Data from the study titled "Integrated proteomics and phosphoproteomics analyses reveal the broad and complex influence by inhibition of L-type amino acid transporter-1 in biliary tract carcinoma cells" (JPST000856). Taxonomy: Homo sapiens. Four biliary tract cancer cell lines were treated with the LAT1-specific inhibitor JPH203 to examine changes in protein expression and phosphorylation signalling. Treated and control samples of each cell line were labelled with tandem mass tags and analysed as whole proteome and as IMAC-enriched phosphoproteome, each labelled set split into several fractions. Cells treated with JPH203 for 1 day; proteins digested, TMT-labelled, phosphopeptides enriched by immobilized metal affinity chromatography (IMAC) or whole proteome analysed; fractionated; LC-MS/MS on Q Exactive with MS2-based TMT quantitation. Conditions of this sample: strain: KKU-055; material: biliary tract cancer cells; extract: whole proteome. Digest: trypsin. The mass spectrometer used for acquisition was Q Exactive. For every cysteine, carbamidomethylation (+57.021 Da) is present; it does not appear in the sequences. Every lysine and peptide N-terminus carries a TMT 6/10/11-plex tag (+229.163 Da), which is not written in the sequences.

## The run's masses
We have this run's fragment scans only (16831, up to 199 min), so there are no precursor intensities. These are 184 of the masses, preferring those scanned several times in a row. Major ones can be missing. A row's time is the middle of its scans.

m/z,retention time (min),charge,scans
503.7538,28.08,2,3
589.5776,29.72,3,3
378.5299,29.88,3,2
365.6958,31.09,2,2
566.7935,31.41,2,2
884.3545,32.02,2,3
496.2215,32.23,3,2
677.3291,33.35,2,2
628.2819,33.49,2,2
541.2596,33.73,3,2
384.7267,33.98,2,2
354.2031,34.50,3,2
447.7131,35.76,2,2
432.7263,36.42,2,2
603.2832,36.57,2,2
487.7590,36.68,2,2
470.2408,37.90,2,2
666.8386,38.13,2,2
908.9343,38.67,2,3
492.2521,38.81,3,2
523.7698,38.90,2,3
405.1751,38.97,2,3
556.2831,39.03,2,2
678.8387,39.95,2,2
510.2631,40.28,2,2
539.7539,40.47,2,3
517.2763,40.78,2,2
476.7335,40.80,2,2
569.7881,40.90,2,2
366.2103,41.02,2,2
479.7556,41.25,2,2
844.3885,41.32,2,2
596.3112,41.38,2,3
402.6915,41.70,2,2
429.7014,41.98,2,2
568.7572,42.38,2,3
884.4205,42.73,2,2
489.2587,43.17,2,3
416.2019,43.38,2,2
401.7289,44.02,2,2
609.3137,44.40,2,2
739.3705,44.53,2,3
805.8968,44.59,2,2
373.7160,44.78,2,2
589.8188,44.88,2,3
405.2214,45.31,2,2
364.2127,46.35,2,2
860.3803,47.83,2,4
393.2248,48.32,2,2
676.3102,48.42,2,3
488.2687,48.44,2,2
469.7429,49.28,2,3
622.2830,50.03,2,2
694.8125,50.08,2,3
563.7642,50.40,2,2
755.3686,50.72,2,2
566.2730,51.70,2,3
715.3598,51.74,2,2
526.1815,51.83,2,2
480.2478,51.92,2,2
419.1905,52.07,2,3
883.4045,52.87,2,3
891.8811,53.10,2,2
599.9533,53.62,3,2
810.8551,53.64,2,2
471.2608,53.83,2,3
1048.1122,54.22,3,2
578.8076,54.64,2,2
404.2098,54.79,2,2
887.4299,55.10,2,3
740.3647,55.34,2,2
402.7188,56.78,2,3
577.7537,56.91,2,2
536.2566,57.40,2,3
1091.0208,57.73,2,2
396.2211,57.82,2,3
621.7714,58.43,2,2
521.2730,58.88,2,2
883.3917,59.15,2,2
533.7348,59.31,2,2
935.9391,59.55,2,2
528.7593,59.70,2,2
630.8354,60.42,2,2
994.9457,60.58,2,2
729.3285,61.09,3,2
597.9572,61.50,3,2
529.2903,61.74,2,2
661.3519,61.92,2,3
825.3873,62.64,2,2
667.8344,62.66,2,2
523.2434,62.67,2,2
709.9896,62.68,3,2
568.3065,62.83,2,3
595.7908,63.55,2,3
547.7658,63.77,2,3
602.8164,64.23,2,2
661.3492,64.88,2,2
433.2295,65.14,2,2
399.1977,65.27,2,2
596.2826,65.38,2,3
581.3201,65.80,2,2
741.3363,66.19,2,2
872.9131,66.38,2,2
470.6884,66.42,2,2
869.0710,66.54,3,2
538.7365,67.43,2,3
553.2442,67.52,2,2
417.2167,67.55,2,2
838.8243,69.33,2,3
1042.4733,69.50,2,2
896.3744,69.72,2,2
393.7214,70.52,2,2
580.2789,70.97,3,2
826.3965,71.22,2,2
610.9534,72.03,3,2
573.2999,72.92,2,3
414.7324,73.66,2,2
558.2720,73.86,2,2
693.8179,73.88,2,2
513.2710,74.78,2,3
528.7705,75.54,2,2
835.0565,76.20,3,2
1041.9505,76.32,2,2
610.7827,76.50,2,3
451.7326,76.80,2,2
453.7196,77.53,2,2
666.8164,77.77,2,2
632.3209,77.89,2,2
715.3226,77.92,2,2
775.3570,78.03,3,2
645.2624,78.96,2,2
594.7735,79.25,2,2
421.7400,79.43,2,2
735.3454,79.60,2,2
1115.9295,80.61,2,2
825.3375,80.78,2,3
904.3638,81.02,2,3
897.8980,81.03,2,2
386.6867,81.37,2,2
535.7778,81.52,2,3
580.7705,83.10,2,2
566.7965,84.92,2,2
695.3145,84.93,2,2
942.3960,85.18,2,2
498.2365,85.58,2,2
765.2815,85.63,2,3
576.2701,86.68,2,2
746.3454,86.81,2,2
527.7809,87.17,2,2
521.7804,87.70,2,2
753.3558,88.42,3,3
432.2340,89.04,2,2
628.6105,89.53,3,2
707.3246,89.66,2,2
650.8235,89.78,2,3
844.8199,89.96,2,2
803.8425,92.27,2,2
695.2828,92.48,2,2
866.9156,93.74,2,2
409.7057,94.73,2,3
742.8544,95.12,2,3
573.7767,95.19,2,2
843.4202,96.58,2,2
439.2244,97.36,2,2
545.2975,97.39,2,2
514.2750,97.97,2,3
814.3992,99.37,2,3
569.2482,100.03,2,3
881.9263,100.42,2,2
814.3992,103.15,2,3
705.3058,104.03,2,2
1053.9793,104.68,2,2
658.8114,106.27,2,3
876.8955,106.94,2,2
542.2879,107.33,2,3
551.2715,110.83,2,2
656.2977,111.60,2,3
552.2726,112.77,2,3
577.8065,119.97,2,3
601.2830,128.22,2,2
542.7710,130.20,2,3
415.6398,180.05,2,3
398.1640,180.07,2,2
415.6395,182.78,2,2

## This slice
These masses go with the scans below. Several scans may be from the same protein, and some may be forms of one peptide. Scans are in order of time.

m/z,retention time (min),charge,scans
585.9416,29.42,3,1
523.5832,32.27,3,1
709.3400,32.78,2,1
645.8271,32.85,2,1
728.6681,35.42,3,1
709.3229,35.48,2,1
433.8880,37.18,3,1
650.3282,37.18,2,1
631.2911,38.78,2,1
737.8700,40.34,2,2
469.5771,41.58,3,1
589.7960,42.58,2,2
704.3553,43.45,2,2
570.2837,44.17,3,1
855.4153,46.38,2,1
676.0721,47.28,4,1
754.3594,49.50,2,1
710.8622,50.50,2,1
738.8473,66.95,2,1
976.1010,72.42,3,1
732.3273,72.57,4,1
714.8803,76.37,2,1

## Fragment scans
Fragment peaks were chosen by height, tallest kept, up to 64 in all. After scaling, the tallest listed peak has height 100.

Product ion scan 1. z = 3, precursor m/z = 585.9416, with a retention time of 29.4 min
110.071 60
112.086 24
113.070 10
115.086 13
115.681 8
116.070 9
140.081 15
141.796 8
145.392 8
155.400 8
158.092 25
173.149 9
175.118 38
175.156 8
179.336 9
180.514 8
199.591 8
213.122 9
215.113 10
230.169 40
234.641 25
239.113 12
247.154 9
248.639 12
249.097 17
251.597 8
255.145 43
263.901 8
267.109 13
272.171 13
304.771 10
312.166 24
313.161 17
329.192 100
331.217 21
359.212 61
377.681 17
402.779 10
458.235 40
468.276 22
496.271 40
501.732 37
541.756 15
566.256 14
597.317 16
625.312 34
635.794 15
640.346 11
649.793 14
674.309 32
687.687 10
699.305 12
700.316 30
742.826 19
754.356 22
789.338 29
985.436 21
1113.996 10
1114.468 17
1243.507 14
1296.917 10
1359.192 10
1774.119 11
Annotated peaks: y3 = 329.19, b1 = 359.21, imm(H) = 110.07, y2-NH3 = 255.15, y4 = 458.24, b2 = 496.27, cleaved tag = 230.17, y1 = 175.12, y9 2+ = 501.73, b3 = 625.31, y6 = 674.31, y7 = 789.34, y1-NH3 = 158.09, y3-NH3 = 312.17, imm(R-NH3) = 112.09, b4 = 754.36, a2 = 468.28, a1 = 331.22, y9-NH3 = 985.44, b11 2+ = 742.83, HE-H2O internal = 249.10, b3 2+ = 313.16, y10-NH3 = 1114.47, b4 2+ = 377.68, a3 = 597.32, b7 2+ = 541.76, y10 2+ = 566.26, b9 2+ = 649.79, y11-NH3 = 1243.51, y2 = 272.17, HE internal = 267.11, y12 2+ = 699.31, HE-CO internal = 239.11, b2 2+ = 248.64
Leading candidate: EHEEGRDSEEGPR (secure, 99%)

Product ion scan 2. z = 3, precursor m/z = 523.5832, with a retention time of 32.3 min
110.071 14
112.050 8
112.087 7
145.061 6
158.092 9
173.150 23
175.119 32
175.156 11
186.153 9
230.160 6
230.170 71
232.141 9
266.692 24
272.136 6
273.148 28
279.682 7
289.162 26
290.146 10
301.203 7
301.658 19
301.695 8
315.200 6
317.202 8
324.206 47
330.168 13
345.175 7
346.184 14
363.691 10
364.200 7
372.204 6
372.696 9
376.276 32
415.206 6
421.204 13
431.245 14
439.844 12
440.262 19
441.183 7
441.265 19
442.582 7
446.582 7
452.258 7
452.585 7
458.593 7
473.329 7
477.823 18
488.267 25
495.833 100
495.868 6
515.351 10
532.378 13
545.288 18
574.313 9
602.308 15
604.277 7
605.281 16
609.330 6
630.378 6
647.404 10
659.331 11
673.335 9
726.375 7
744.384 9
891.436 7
Annotated peaks: y1 = 175.12, y7 2+ = 273.15, b4 = 488.27, y8 2+ = 301.66, y7 = 545.29, y8 = 602.31, b3 = 431.25, y9 2+ = 330.17, y9 = 659.33, y1-NH3 = 158.09, y2 = 232.14, b1 = 317.20, imm(R-NH3) = 112.09
Leading candidate: SGGGS[+79.9663]ALAGGAGGGAGR (secure, 99%)

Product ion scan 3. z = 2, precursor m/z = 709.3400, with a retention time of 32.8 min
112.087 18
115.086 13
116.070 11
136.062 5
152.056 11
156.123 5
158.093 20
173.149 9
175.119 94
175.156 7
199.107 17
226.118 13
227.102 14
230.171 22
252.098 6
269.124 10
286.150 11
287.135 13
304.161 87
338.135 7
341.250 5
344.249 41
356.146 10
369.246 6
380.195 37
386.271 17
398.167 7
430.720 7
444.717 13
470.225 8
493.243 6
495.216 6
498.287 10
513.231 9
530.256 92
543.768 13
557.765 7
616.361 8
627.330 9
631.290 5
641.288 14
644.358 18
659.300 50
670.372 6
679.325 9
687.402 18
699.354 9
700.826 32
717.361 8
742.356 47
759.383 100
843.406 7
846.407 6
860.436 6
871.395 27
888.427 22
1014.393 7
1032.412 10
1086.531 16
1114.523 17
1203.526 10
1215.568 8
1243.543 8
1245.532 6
Annotated peaks: b4 = 759.38, y1 = 175.12, y4 = 530.26, y2 = 304.16, y5 = 659.30, b4-NH3 = 742.36, b4 2+ = 380.20, p-NH3 2+ = 700.83, b5-NH3 = 871.40, cleaved tag = 230.17, b5 = 888.43, y1-NH3 = 158.09, imm(R-NH3) = 112.09, b3 = 644.36, EP-CO internal = 199.11, b1 = 386.27, b7 = 1114.52, a7 = 1086.53, EP internal = 227.10, y5-H2O = 641.29, b5 2+ = 444.72, y2-NH3 = 287.14, y2-H2O = 286.15, y8 = 1032.41, b2-NH3 = 498.29, EPE internal = 356.15, b3-NH3 = 627.33, y4-NH3 = 513.23, a3 = 616.36, y8-H2O = 1014.39, EPE-H2O internal = 338.14, b7 2+ = 557.77, a5 = 860.44, b6 2+ = 493.24
Leading candidate: REEDEPEER (secure, 99%)

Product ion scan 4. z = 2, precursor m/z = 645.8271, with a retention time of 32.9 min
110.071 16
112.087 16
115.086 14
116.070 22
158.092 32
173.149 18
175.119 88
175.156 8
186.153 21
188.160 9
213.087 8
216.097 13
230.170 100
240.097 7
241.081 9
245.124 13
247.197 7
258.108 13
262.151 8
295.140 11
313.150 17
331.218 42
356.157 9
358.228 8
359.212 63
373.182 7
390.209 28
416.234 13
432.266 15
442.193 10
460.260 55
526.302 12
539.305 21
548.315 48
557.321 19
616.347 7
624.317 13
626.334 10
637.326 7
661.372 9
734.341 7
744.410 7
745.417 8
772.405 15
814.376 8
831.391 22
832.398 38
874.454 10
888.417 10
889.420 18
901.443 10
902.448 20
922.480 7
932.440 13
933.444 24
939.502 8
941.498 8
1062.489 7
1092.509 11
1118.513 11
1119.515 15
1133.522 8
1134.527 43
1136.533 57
Annotated peaks: cleaved tag = 230.17, y1 = 175.12, b1 = 359.21, b2 = 460.26, a1 = 331.22, y1-NH3 = 158.09, y3 = 390.21, y7 = 831.39, b3-H2O = 539.31, PSQ internal = 313.15, imm(R-NH3) = 112.09, a2 = 432.27, b5 = 772.41, y2-NH3 = 245.12, y8 = 932.44, PSQ-H2O internal = 295.14, PSQE internal = 442.19, b4-H2O = 626.33, b6 = 901.44, y7-NH3 = 814.38, y2 = 262.15, a5 = 744.41, y3-NH3 = 373.18, y6 = 734.34
Leading candidate: ETPSQEQSR (secure, 99%)

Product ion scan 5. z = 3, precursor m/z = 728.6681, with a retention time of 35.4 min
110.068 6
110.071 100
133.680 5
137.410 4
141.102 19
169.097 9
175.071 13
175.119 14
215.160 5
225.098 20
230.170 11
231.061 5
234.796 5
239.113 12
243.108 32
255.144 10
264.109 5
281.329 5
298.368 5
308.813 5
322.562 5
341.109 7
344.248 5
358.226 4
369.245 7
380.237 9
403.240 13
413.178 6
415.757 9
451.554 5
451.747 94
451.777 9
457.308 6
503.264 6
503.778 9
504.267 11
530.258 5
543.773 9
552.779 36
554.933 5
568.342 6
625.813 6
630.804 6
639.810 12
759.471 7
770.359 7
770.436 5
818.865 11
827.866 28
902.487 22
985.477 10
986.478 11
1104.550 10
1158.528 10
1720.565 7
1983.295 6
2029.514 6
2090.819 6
Annotated peaks: imm(H) = 110.07, b6 2+ = 451.75, b8 2+ = 552.78, y2 = 243.11, b14 2+ = 827.87, b6 = 902.49, y2-H2O = 225.10, SS internal = 175.07, b10 2+ = 639.81, TH internal = 239.11, b14-H2O 2+ = 818.87, cleaved tag = 230.17, b8 = 1104.55, b8-H2O 2+ = 543.77, b13 2+ = 770.36, b10-H2O 2+ = 630.80, y4-H2O = 413.18, b3-NH3 = 568.34, b2 = 457.31, b5-NH3 = 770.44, y5 = 530.26
Leading candidate: RAQTTN[+0.9840]SN[+0.9840]SSSSSDVSTHS (favoured, 65%) / RAQ[+0.9840]TTNSN[+0.9840]SSSSSDVSTHS (outside chance, 20%)
Too few site-determining ions to place the modification firmly.

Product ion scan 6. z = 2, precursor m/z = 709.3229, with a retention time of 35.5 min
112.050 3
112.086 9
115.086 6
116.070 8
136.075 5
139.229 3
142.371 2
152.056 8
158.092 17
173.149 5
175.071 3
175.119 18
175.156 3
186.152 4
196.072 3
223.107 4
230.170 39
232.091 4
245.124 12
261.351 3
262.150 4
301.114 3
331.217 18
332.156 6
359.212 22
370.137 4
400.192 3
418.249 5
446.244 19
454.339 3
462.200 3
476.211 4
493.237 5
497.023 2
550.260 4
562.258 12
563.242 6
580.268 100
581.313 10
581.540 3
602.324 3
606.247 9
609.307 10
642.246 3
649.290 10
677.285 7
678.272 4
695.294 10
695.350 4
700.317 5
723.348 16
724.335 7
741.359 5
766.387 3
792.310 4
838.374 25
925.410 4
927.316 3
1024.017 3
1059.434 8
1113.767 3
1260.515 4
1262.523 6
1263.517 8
Annotated peaks: y6 = 580.27, cleaved tag = 230.17, b5 = 838.37, b1 = 359.21, b2 = 446.24, a1 = 331.22, y1 = 175.12, y1-NH3 = 158.09, b4 = 723.35, y6-H2O = 562.26, y2-NH3 = 245.12, y7 = 695.29, b3 = 609.31, a3 = 581.31, imm(R-NH3) = 112.09, y10 = 1059.43, y7-H2O = 677.29, y3-NH3 = 332.16, y6-NH3 = 563.24, p-H2O 2+ = 700.32, a2 = 418.25, y5 = 493.24, imm(Y) = 136.08, y2 = 262.15, b6 = 925.41, a4 = 695.35, y7-NH3 = 678.27, y8-NH3 = 792.31, y5-NH3 = 476.21, SGS internal = 232.09, SS internal = 175.07
Leading candidate: ESYNN[+0.9840]SGSSSR (secure, 99%)

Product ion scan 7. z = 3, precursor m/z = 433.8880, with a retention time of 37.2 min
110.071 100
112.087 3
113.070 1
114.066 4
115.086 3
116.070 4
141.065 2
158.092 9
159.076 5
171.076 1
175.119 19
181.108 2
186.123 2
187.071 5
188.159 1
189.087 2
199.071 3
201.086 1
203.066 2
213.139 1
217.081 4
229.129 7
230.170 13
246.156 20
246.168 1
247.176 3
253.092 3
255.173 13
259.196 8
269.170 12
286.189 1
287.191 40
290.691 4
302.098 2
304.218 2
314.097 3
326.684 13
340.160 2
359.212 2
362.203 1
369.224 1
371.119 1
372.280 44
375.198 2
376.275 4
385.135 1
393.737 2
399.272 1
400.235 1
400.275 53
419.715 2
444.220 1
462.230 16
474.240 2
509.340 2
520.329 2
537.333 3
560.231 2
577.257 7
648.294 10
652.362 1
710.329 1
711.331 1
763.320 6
Annotated peaks: imm(H) = 110.07, b2 = 400.28, a2 = 372.28, b1 = 287.19, y2 = 246.16, y1 = 175.12, y4 = 462.23, cleaved tag = 230.17, b4 2+ = 326.68, b3 2+ = 269.17, y6 = 648.29, y1-NH3 = 158.09, a1 = 259.20, y5 = 577.26, y2-NH3 = 229.13, y7 = 763.32, DA internal = 187.07, DA-CO internal = 159.08, SE internal = 217.08, imm(R-NH3) = 112.09, b3 = 537.33, SE-H2O internal = 199.07, HD internal = 253.09, b6 2+ = 419.72, DAD internal = 302.10, a3 = 509.34, SE-CO internal = 189.09, y3 = 375.20, DS internal = 203.07, y5-NH3 = 560.23, b5 2+ = 362.20, EA internal = 201.09, y4-H2O = 444.22, b4 = 652.36
Leading candidate: GIHDADSEAR (secure, 99%)

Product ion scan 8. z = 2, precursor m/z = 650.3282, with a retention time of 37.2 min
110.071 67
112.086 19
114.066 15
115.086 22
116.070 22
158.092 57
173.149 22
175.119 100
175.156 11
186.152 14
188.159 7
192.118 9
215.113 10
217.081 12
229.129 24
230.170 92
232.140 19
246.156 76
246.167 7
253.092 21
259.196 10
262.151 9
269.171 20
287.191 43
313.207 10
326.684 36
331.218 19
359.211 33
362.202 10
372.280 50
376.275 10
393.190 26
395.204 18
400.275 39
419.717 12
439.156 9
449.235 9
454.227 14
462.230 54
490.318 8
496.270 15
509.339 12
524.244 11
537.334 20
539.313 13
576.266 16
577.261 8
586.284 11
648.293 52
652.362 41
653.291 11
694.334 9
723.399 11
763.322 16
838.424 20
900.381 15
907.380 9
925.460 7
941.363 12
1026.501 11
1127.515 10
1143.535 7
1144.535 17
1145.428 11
The same neutral mass as scan 7, in a different charge state and at about the same time. Recurring here: that scan's b5 2+, b6 2+, y1, y2, y4, y5, y6 and y7.
Annotated peaks: y1 = 175.12, cleaved tag = 230.17, y2 = 246.16, imm(H) = 110.07, y1-NH3 = 158.09, y4 = 462.23, y6 = 648.29, a2 = 372.28, b1 = 287.19, b4 = 652.36, b2 = 400.28, y2-NH3 = 229.13, HD internal = 253.09, b3 = 537.33, b6 = 838.42, imm(R-NH3) = 112.09, y7 = 763.32, y8 = 900.38, b7-H2O 2+ = 454.23, SE internal = 217.08, b6 2+ = 419.72, a3 = 509.34, b5 = 723.40, b5 2+ = 362.20, a1 = 259.20, HDAD internal = 439.16, y5 = 577.26, b7 = 925.46
Leading candidate: GIHDADSEAR (secure, 99%)

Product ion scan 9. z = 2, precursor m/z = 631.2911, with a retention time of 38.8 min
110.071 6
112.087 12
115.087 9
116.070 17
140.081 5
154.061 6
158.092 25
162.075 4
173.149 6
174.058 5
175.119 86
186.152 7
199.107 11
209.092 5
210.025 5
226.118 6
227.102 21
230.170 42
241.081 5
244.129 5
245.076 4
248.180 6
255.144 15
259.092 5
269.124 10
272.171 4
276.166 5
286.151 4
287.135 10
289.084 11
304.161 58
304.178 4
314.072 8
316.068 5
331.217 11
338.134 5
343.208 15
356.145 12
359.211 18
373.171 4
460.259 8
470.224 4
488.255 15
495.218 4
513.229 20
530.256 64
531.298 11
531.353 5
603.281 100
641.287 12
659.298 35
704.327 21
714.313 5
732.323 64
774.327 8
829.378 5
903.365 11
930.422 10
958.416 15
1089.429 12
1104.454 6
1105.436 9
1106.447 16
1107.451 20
Against scan 3, the neutral mass is about 156.10 Da lighter. Shared peaks include that scan's y1, y2, y4 and y5. Shifted by that mass: that scan's b3 to 488.26 (b2 here), b4 to 603.28 (b3 here), b5 to 732.32 (b4 here), b7 to 958.42 (b6 here).
Annotated peaks: b3 = 603.28, y1 = 175.12, y4 = 530.26, b4 = 732.32, y2 = 304.16, cleaved tag = 230.17, y5 = 659.30, y1-NH3 = 158.09, EP internal = 227.10, a4 = 704.33, y4-NH3 = 513.23, b1 = 359.21, b6 = 958.42, b2 = 488.26, y5-H2O = 641.29, imm(R-NH3) = 112.09, EPE internal = 356.15, EP-CO internal = 199.11, a1 = 331.22, y7 = 903.37, a6 = 930.42, y2-NH3 = 287.14, y6 = 774.33, a2 = 460.26, EE-H2O internal = 241.08, EP-H2O internal = 209.09, b5 = 829.38, b4-H2O = 714.31, EE internal = 259.09, EPE-H2O internal = 338.13, y2-H2O = 286.15, ED internal = 245.08
Leading candidate: EEDEPEER (secure, 99%)

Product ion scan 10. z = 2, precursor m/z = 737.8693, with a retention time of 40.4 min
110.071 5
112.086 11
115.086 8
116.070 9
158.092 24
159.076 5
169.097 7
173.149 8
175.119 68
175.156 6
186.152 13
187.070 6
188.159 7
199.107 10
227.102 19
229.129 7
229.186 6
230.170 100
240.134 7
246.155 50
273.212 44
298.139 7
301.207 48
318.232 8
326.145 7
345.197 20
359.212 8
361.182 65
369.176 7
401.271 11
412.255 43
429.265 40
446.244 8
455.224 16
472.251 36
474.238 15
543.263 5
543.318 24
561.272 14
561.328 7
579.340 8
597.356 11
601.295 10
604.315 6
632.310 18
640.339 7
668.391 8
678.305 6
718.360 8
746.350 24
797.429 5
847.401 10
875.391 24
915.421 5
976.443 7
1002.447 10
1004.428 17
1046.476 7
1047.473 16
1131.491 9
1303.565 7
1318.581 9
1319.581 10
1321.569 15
Annotated peaks: cleaved tag = 230.17, y1 = 175.12, y3 = 361.18, b1 = 301.21, a1 = 273.21, b2 = 429.27, y1-NH3 = 158.09, imm(R-NH3) = 112.09, b4 = 597.36, a2 = 401.27, b5 = 668.39, b4-H2O = 579.34, PAA internal = 240.13, y10 = 1046.48, PAAE internal = 369.18, y6 = 678.31, b6 = 797.43
Leading candidate: AQPAAETTDGER (secure, 99%)

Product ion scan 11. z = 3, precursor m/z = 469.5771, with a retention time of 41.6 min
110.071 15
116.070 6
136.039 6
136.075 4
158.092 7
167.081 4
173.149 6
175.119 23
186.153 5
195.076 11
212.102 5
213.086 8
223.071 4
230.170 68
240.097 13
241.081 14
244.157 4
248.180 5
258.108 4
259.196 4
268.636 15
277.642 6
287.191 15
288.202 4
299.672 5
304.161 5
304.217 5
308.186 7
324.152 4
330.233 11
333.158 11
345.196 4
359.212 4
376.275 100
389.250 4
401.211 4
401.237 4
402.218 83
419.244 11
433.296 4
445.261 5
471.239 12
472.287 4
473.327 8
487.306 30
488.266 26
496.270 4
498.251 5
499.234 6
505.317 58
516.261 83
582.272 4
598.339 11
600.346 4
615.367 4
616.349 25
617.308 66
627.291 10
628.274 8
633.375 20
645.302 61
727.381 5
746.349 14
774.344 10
Annotated peaks: y1 = 376.28, b3 = 516.26, b2 = 402.22, cleaved tag = 230.17, a4 = 617.31, b4 = 645.30, y2 = 505.32, y2-H2O = 487.31, a3 = 488.27, y3-NH3 = 616.35, y3 = 633.38, b1 = 287.19, a5 = 746.35, EQ-H2O internal = 240.10, b5 = 774.34, b4-H2O = 627.29, b4-NH3 = 628.27, y3-H2O 2+ = 308.19, b3-NH3 = 499.23, b3-H2O = 498.25, y3-H2O = 615.37, y2-H2O 2+ = 244.16, EQ internal = 258.11, a1 = 259.20
Leading candidate: GDNEEQEK (secure, 99%)

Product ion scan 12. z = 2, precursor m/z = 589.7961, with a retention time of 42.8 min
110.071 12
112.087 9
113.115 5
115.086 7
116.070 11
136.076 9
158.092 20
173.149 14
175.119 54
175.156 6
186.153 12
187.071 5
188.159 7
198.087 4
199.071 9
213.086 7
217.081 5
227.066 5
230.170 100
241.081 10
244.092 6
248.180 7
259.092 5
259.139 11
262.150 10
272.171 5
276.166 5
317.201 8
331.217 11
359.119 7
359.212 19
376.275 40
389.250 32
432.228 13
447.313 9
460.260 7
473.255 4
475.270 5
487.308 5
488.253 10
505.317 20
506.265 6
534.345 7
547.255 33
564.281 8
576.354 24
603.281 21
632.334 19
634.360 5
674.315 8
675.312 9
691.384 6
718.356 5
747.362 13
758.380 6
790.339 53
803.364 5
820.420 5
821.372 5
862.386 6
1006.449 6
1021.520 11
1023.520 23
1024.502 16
Annotated peaks: cleaved tag = 230.17, y1 = 175.12, b5 = 790.34, b3 = 547.26, y3 = 389.25, y1-NH3 = 158.09, y5 = 632.33, b2 = 432.23, y6 = 747.36, y2-NH3 = 259.14, b4 = 675.31, imm(R-NH3) = 112.09, b1 = 317.20, DDQ internal = 359.12, y7 = 862.39, y2 = 276.17
Leading candidate: SDDQDLTR (secure, 99%)

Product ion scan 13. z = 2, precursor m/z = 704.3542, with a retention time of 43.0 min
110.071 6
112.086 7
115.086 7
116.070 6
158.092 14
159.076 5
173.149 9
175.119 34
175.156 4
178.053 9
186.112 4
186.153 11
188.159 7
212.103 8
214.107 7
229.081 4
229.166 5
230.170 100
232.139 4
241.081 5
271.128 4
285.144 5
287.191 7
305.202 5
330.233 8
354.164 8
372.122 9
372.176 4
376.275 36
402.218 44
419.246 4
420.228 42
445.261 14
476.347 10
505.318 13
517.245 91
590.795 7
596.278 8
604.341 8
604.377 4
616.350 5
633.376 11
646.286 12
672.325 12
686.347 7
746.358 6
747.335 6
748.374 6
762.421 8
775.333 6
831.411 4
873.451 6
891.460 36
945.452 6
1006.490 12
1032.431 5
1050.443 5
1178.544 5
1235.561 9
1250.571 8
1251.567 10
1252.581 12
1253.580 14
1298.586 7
Relative to scan 11, this peptide measures about 0.98 Da heavier. Shared peaks include scan 11's b1, b2, y1, y2 and y3. Shifted by that mass: that scan's b3 to 517.25, b4 to 646.29, b5 to 775.33.
Annotated peaks: cleaved tag = 230.17, b3 = 517.25, b2 = 402.22, y5 = 891.46, y1 = 376.28, y2 = 505.32, y6 = 1006.49, b4 = 646.29, y3 = 633.38, y4 = 762.42, b1 = 287.19, b5 = 775.33, a5 = 747.34, y5-H2O = 873.45, y3-NH3 = 616.35, b7 = 1032.43
Leading candidate: GDN[+0.9840]EEQEK (secure, 99%)

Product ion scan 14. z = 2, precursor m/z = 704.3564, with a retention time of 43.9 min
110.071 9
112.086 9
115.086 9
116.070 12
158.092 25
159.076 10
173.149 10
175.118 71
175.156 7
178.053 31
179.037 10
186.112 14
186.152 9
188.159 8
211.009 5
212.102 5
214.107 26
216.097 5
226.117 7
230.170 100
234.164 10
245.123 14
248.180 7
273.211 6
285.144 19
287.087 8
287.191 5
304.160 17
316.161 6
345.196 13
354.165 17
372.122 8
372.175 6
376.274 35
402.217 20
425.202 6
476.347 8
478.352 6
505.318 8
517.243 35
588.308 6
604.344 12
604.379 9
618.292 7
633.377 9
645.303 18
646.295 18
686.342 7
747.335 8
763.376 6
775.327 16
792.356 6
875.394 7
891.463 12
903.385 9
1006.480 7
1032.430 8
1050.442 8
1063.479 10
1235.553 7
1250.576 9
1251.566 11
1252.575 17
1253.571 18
Same precursor as scan 13. Recurring here: that scan's b3, b5, b7, y1, y2, y3, y5 and y6.
Annotated peaks: cleaved tag = 230.17, b3 = 517.24, y1 = 376.27, b2 = 402.22, b5 = 775.33, y5 = 891.46, b6 = 903.39, y3 = 633.38, b7 = 1032.43, a5 = 747.34, y2 = 505.32, a6 = 875.39, y6 = 1006.48, b1 = 287.19
Leading candidate: GDN[+0.9840]EEQEK (secure, 99%)

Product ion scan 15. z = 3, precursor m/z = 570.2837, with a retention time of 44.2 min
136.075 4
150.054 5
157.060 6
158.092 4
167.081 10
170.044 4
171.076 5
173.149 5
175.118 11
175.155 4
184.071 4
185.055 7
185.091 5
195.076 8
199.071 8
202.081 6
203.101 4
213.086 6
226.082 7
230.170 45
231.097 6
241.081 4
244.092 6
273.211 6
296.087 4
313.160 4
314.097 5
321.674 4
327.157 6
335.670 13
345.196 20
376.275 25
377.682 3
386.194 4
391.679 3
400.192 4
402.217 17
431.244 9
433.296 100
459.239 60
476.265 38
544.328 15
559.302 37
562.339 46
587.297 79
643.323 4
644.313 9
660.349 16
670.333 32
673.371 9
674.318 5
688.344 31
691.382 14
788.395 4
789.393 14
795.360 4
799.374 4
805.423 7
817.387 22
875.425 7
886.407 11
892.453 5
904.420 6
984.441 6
Annotated peaks: y2 = 433.30, b4 = 587.30, b3 = 459.24, y3 = 562.34, cleaved tag = 230.17, a4 = 559.30, b5-H2O = 670.33, b5 = 688.34, y1 = 376.28, b6 = 817.39, b1 = 345.20, b2 = 402.22, a5 = 660.35, y3-H2O = 544.33, y4 = 691.38, a6 = 789.39, b7-H2O = 886.41, y4-H2O = 673.37, a3 = 431.24, y6-NH3 = 875.43, NE-H2O internal = 226.08, y5 = 805.42, SN internal = 202.08, TE internal = 231.10, NE internal = 244.09, TE-H2O internal = 213.09, b7 = 904.42, y6 = 892.45, y11-NH3 2+ = 674.32, TE-CO internal = 203.10, y5-NH3 = 788.40, b6-H2O = 799.37, SN-H2O internal = 184.07
Leading candidate: DGGQTESNEEGK (secure, 99%)

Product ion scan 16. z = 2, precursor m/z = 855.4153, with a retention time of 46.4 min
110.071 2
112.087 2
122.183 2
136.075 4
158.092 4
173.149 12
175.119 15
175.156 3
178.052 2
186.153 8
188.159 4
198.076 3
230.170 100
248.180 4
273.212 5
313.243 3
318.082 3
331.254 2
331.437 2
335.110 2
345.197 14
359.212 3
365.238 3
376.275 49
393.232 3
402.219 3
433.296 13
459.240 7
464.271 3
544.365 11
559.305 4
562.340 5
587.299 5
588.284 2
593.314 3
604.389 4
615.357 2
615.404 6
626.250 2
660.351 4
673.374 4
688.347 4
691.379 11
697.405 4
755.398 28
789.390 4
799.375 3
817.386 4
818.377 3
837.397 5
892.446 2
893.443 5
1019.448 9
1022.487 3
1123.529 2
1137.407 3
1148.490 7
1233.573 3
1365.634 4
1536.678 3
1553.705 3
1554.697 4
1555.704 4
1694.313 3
Against scan 15, the neutral mass is about 0.99 Da heavier. Recurring here: scan 15's b3, b4, b5, b6, y1, y2, y3 and y4. Shifted by that mass: that scan's y6 to 893.44.
Annotated peaks: cleaved tag = 230.17, y1 = 376.28, b1 = 345.20, y2 = 433.30, y4 = 691.38, b8 = 1019.45, b3 = 459.24, b9 = 1148.49, y3 = 562.34, y6 = 893.44, b4 = 587.30, b6 = 817.39, b5 = 688.35, y11 = 1365.63, a5 = 660.35, a4 = 559.31, y4-H2O = 673.37, y5-NH3 = 789.39, y7 = 1022.49, b2 = 402.22, y9-H2O = 1233.57, b6-H2O = 799.38, y8 = 1123.53
Leading candidate: DGGQTESN[+0.9840]EEGK (secure, 98%)

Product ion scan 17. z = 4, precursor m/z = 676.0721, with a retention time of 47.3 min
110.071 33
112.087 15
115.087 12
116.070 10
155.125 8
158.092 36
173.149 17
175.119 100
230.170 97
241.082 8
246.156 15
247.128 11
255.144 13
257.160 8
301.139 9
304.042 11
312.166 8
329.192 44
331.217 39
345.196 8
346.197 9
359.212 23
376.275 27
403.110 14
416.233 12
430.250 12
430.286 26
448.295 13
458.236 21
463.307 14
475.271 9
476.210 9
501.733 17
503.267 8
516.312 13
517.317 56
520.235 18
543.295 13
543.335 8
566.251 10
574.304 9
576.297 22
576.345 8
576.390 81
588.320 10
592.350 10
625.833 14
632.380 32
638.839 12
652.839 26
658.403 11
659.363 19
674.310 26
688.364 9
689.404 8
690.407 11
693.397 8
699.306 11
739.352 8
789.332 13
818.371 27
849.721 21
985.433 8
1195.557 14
Compared with scan 1, the neutral mass is about 945.46 Da heavier. Recurring here: that scan's y1, y3, y4, y6, y7, y9 2+, y10 2+ and y12 2+.
Annotated peaks: y1 = 175.12, cleaved tag = 230.17, y3 = 329.19, y1-NH3 = 158.09, imm(H) = 110.07, b6 = 818.37, y6 = 674.31, b8 2+ = 652.84, y4 = 458.24, y9 2+ = 501.73, imm(R-NH3) = 112.09, y2-NH3 = 255.14, y7 = 789.33, b2 = 416.23, y12 2+ = 699.31, b7 2+ = 588.32, y10 2+ = 566.25, a3 = 475.27, b4 = 574.30, y3-NH3 = 312.17, b3 = 503.27, y9-NH3 = 985.43
Leading candidate: GESAEDKEHEEGRDSEEGPR (secure, 99%)

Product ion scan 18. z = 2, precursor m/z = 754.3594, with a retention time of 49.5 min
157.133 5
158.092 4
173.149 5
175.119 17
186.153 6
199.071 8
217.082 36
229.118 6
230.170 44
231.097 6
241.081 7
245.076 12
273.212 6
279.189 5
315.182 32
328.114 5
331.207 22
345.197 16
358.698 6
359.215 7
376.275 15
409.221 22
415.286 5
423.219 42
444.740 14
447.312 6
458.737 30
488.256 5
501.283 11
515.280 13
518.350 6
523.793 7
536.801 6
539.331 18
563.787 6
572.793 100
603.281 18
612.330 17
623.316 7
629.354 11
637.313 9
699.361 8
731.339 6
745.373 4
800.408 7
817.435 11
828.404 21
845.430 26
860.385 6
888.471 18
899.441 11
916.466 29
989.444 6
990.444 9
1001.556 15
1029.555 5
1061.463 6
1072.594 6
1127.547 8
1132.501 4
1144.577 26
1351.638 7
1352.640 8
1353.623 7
Annotated peaks: b9 2+ = 572.79, cleaved tag = 230.17, b6 2+ = 423.22, y2-H2O = 217.08, b7 2+ = 458.74, b7 = 916.47, b6 = 845.43, b9 = 1144.58, b6-NH3 = 828.40, a7 = 888.47, b4-NH3 = 612.33, a8 = 1001.56, b8 2+ = 515.28, DE internal = 245.08, b7-NH3 = 899.44, b4 = 629.35, a6 = 817.44, b10 2+ = 637.31, b5-NH3 = 699.36, b9-NH3 = 1127.55, a1 = 273.21, b9-H2O 2+ = 563.79, LD internal = 229.12, b8 = 1029.56
Leading candidate: ARGDSEALDEES (secure, 98%)
Apparently also in the isolation window: EEDQEEAAK [z=2] - y1 = 376.28, y2 = 447.31, b2 = 488.26, y3 = 518.35, b3 = 603.28, b4 = 731.34, b5 = 860.39

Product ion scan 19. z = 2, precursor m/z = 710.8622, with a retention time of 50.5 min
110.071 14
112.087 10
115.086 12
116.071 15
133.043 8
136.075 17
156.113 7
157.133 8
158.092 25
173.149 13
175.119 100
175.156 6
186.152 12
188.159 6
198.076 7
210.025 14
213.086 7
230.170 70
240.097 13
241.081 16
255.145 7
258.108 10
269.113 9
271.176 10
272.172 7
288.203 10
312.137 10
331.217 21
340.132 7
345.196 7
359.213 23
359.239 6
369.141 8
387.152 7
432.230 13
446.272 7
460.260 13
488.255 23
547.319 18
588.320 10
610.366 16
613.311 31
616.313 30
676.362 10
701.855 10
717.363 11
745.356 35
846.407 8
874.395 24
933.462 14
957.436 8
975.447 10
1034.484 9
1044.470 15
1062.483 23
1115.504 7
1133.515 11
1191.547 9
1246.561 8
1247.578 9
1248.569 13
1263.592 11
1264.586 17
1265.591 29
Annotated peaks: y1 = 175.12, cleaved tag = 230.17, b4 = 745.36, b3 = 616.31, y1-NH3 = 158.09, b5 = 874.40, b7 = 1062.48, b2 = 488.26, b1 = 359.21, a1 = 331.22, y5 = 547.32, b7-H2O = 1044.47, y8 = 933.46, a2 = 460.26, EQ-H2O internal = 240.10, a4 = 717.36, b8 = 1133.52, y2-NH3 = 271.18, b6 = 975.45, imm(R-NH3) = 112.09, EQ internal = 258.11, a3 = 588.32, y6 = 676.36, y2 = 288.20, p-H2O 2+ = 701.86, a7 = 1034.48, EQE-H2O internal = 369.14, a5 = 846.41, b6-H2O = 957.44, b8-H2O = 1115.50, y4 = 446.27, EQE internal = 387.15, y3 = 359.24
Leading candidate: EEQEETSAIR (secure, 99%)

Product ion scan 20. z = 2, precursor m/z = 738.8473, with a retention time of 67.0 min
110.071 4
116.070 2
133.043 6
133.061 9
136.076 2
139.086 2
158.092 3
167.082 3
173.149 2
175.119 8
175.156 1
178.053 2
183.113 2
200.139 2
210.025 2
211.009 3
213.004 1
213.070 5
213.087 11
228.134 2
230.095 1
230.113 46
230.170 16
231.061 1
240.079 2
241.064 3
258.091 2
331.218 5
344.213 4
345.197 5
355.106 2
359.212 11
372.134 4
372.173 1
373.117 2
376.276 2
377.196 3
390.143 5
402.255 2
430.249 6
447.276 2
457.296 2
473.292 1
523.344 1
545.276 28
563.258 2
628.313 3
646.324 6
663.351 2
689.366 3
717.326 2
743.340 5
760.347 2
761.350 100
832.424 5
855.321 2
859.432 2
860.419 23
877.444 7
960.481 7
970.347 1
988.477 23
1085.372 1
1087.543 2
Annotated peaks: b5 = 761.35, y2 = 230.11, b3 = 545.28, b6 = 860.42, b7 = 988.48, cleaved tag = 230.17, b1 = 359.21, y2-NH3 = 213.09, y1 = 133.06, a7 = 960.48, imm(C(cam)) = 133.04, b2 = 430.25, b4 = 646.32, y3 = 390.14, a6 = 832.42, a1 = 331.22, b5-H2O = 743.34, y3-H2O = 372.13, b4-H2O = 628.31, CP internal = 258.09, VQ internal = 228.13, VQ-CO internal = 200.14, y3-NH3 = 373.12, b8 = 1087.54, a2 = 402.26, CP-CO internal = 230.10
Leading candidate: EADTDVQVCPN (secure, 99%)

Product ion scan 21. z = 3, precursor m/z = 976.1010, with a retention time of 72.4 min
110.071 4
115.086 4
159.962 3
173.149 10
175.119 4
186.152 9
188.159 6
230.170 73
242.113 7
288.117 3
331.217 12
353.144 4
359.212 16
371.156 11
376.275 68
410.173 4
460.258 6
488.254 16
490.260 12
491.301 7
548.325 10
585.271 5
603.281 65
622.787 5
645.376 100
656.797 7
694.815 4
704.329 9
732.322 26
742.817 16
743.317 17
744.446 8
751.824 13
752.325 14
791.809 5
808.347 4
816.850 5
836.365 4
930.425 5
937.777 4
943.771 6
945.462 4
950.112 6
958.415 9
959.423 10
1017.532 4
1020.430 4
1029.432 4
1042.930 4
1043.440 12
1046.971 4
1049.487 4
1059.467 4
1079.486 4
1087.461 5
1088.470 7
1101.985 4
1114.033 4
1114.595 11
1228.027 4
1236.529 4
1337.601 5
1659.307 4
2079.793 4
Against scan 9, the neutral mass is about 1664.71 Da heavier. Recurring here: scan 9's b1, b2, b3, b4 and b6.
Annotated peaks: y4 = 645.38, cleaved tag = 230.17, y1 = 376.28, b3 = 603.28, b4 = 732.32, b11-H3PO4 2+ iso1 = 743.32, b2 = 488.25, b11-H3PO4 2+ = 742.82, b1 = 359.21, a1 = 331.22, y9 = 1114.60, PGSE internal = 371.16, y3 = 548.33, b6 iso1 = 959.42, b6 = 958.42, a4 = 704.33, y5 = 744.45, y2 = 491.30, b9-H3PO4 2+ = 656.80, PGS internal = 242.11, a2 = 460.26, b7 = 1087.46, b3-H2O = 585.27, b11 2+ = 791.81, a6 = 930.43, a7 = 1059.47, y8 = 1017.53, b17-H3PO4 2+ = 1042.93
Leading candidate: EEDEPEERS[+79.9663]GDETPGSEVPGDK (probable, 90%) / EEDEPEERSGDET[+79.9663]PGSEVPGDK (outside chance, 5%)
Too few site-determining ions to place the modification firmly.

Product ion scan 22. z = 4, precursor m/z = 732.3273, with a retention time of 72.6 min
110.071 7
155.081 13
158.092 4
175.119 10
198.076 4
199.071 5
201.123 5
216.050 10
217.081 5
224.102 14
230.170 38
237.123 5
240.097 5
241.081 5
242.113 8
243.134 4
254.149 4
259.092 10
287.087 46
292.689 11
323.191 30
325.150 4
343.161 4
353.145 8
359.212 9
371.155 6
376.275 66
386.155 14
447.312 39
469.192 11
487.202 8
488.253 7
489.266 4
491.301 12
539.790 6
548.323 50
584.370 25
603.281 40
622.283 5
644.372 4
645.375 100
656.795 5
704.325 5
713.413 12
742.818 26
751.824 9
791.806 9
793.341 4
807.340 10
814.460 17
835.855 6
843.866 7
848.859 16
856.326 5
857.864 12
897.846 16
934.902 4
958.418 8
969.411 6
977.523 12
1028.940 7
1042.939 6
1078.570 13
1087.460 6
The same neutral mass as scan 21, at another charge and at about the same time. Shared peaks include scan 21's b3, b6, b7, b11 2+, y1, y2, y3 and y4.
Annotated peaks: y4 = 645.38, y1 = 376.28, y3 = 548.32, b3 = 603.28, cleaved tag = 230.17, y4 2+ = 323.19, b11-H3PO4 2+ = 742.82, b13-H2O 2+ = 897.85, PGS-H2O internal = 224.10, PG internal = 155.08, y2 = 491.30, b13-H3PO4 2+ = 857.86, b12-H3PO4 2+ = 807.34, EE internal = 259.09, b11 2+ = 791.81, b1 = 359.21, PGS internal = 242.11, b6 = 958.42, b2 = 488.25, PGSE internal = 371.16, b17-H3PO4 2+ = 1042.94, b7 = 1087.46, b9-H3PO4 2+ = 656.80, EE-H2O internal = 241.08, SE-H2O internal = 199.07, b8 2+ = 622.28, SE internal = 217.08, b12 2+ = 856.33, TPGS internal = 343.16, b15-H3PO4 2+ = 934.90, VPG internal = 254.15
Leading candidate: EEDEPEERS[+79.9663]GDETPGSEVPGDK (secure, 99%)

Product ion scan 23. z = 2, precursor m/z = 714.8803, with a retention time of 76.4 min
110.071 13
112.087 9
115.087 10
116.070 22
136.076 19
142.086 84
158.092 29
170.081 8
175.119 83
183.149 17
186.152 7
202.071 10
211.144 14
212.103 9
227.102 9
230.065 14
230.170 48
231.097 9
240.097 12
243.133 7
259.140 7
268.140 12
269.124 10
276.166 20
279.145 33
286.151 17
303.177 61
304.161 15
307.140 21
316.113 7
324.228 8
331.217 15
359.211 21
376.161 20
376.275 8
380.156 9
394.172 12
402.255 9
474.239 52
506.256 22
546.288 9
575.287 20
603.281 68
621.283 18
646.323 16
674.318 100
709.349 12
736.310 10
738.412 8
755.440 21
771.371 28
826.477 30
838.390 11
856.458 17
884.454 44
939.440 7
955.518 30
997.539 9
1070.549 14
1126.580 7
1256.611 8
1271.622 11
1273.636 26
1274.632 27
Annotated peaks: b4 = 674.32, y1 = 175.12, b3 = 603.28, y2 = 303.18, b2 = 474.24, cleaved tag = 230.17, b6 = 884.45, y8 = 955.52, y7 = 826.48, y1-NH3 = 158.09, b5 = 771.37, b1 = 359.21, y6 = 755.44, a3 = 575.29, PI-CO internal = 183.15, a6 = 856.46, y2-NH3 = 286.15, a4 = 646.32, a1 = 331.22, PI internal = 211.14, y9 = 1070.55, imm(R-NH3) = 112.09, b7 = 997.54, PIL internal = 324.23, y6-NH3 = 738.41, b8 = 1126.58, LE internal = 243.13, DEA internal = 316.11
Leading candidate: EDEAPILEQR (secure, 99%)

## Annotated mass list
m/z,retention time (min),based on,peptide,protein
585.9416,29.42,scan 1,EHEEGRDSEEGPR,HDGFL2
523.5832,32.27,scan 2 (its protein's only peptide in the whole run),SGGGS[+79.9663]ALAGGAGGGAGR,GALNT2 (rests on one peptide)
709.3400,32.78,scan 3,REEDEPEER,HNRNPUL2
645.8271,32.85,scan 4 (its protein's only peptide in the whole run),ETPSQEQSR,FAM110C (rests on one peptide)
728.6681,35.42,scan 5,RAQTTN[+0.9840]SN[+0.9840]SSSSSDVSTHS (site uncertain),CLASP1
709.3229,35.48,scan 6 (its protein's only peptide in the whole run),ESYNN[+0.9840]SGSSSR,AFF4 (rests on one peptide)
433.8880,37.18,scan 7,GIHDADSEAR,CLASP1
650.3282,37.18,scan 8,GIHDADSEAR,CLASP1
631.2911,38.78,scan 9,EEDEPEER,HNRNPUL2
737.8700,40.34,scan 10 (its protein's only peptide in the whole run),AQPAAETTDGER,MYO9B (rests on one peptide)
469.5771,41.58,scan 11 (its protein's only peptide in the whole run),GDNEEQEK,NCBP2 (rests on one peptide)
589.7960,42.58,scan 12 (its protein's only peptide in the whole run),SDDQDLTR,MED16 (rests on one peptide)
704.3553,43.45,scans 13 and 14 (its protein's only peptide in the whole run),GDN[+0.9840]EEQEK,NCBP2 (rests on one peptide)
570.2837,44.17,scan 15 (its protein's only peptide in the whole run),DGGQTESNEEGK,UBAP2L (rests on one peptide)
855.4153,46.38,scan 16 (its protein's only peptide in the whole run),DGGQTESN[+0.9840]EEGK,UBAP2L (rests on one peptide)
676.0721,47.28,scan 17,GESAEDKEHEEGRDSEEGPR,HDGFL2
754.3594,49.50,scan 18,ARGDSEALDEES,HDGFL2
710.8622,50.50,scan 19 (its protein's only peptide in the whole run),EEQEETSAIR,SEC24D (rests on one peptide)
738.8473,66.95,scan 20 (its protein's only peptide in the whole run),EADTDVQVCPN,TRMT1L (rests on one peptide)
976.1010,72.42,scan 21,EEDEPEERS[+79.9663]GDETPGSEVPGDK (site uncertain),HNRNPUL2
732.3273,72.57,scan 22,EEDEPEERS[+79.9663]GDETPGSEVPGDK,HNRNPUL2
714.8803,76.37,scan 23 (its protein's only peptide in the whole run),EDEAPILEQR,ZMYM3 (rests on one peptide)

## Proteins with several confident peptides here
- Scans 1, 17 and 18: 3 peptides of Hepatoma-derived growth factor-related protein 2 (HDGFL2, Q7Z4V5). These scans cover residues 611-630 and 660-671 of its 671 residues.
- Scans 3, 9, 21 and 22: 3 peptides of Heterogeneous nuclear ribonucleoprotein U-like protein 2 (HNRNPUL2, Q1KMD3). These scans cover residues 152-174 of its 747 residues.
- Scans 5, 7 and 8: 2 peptides of CLIP-associating protein 1 (CLASP1, Q7Z460). These scans cover residues 494-503 and 1520-1538 of its 1538 residues.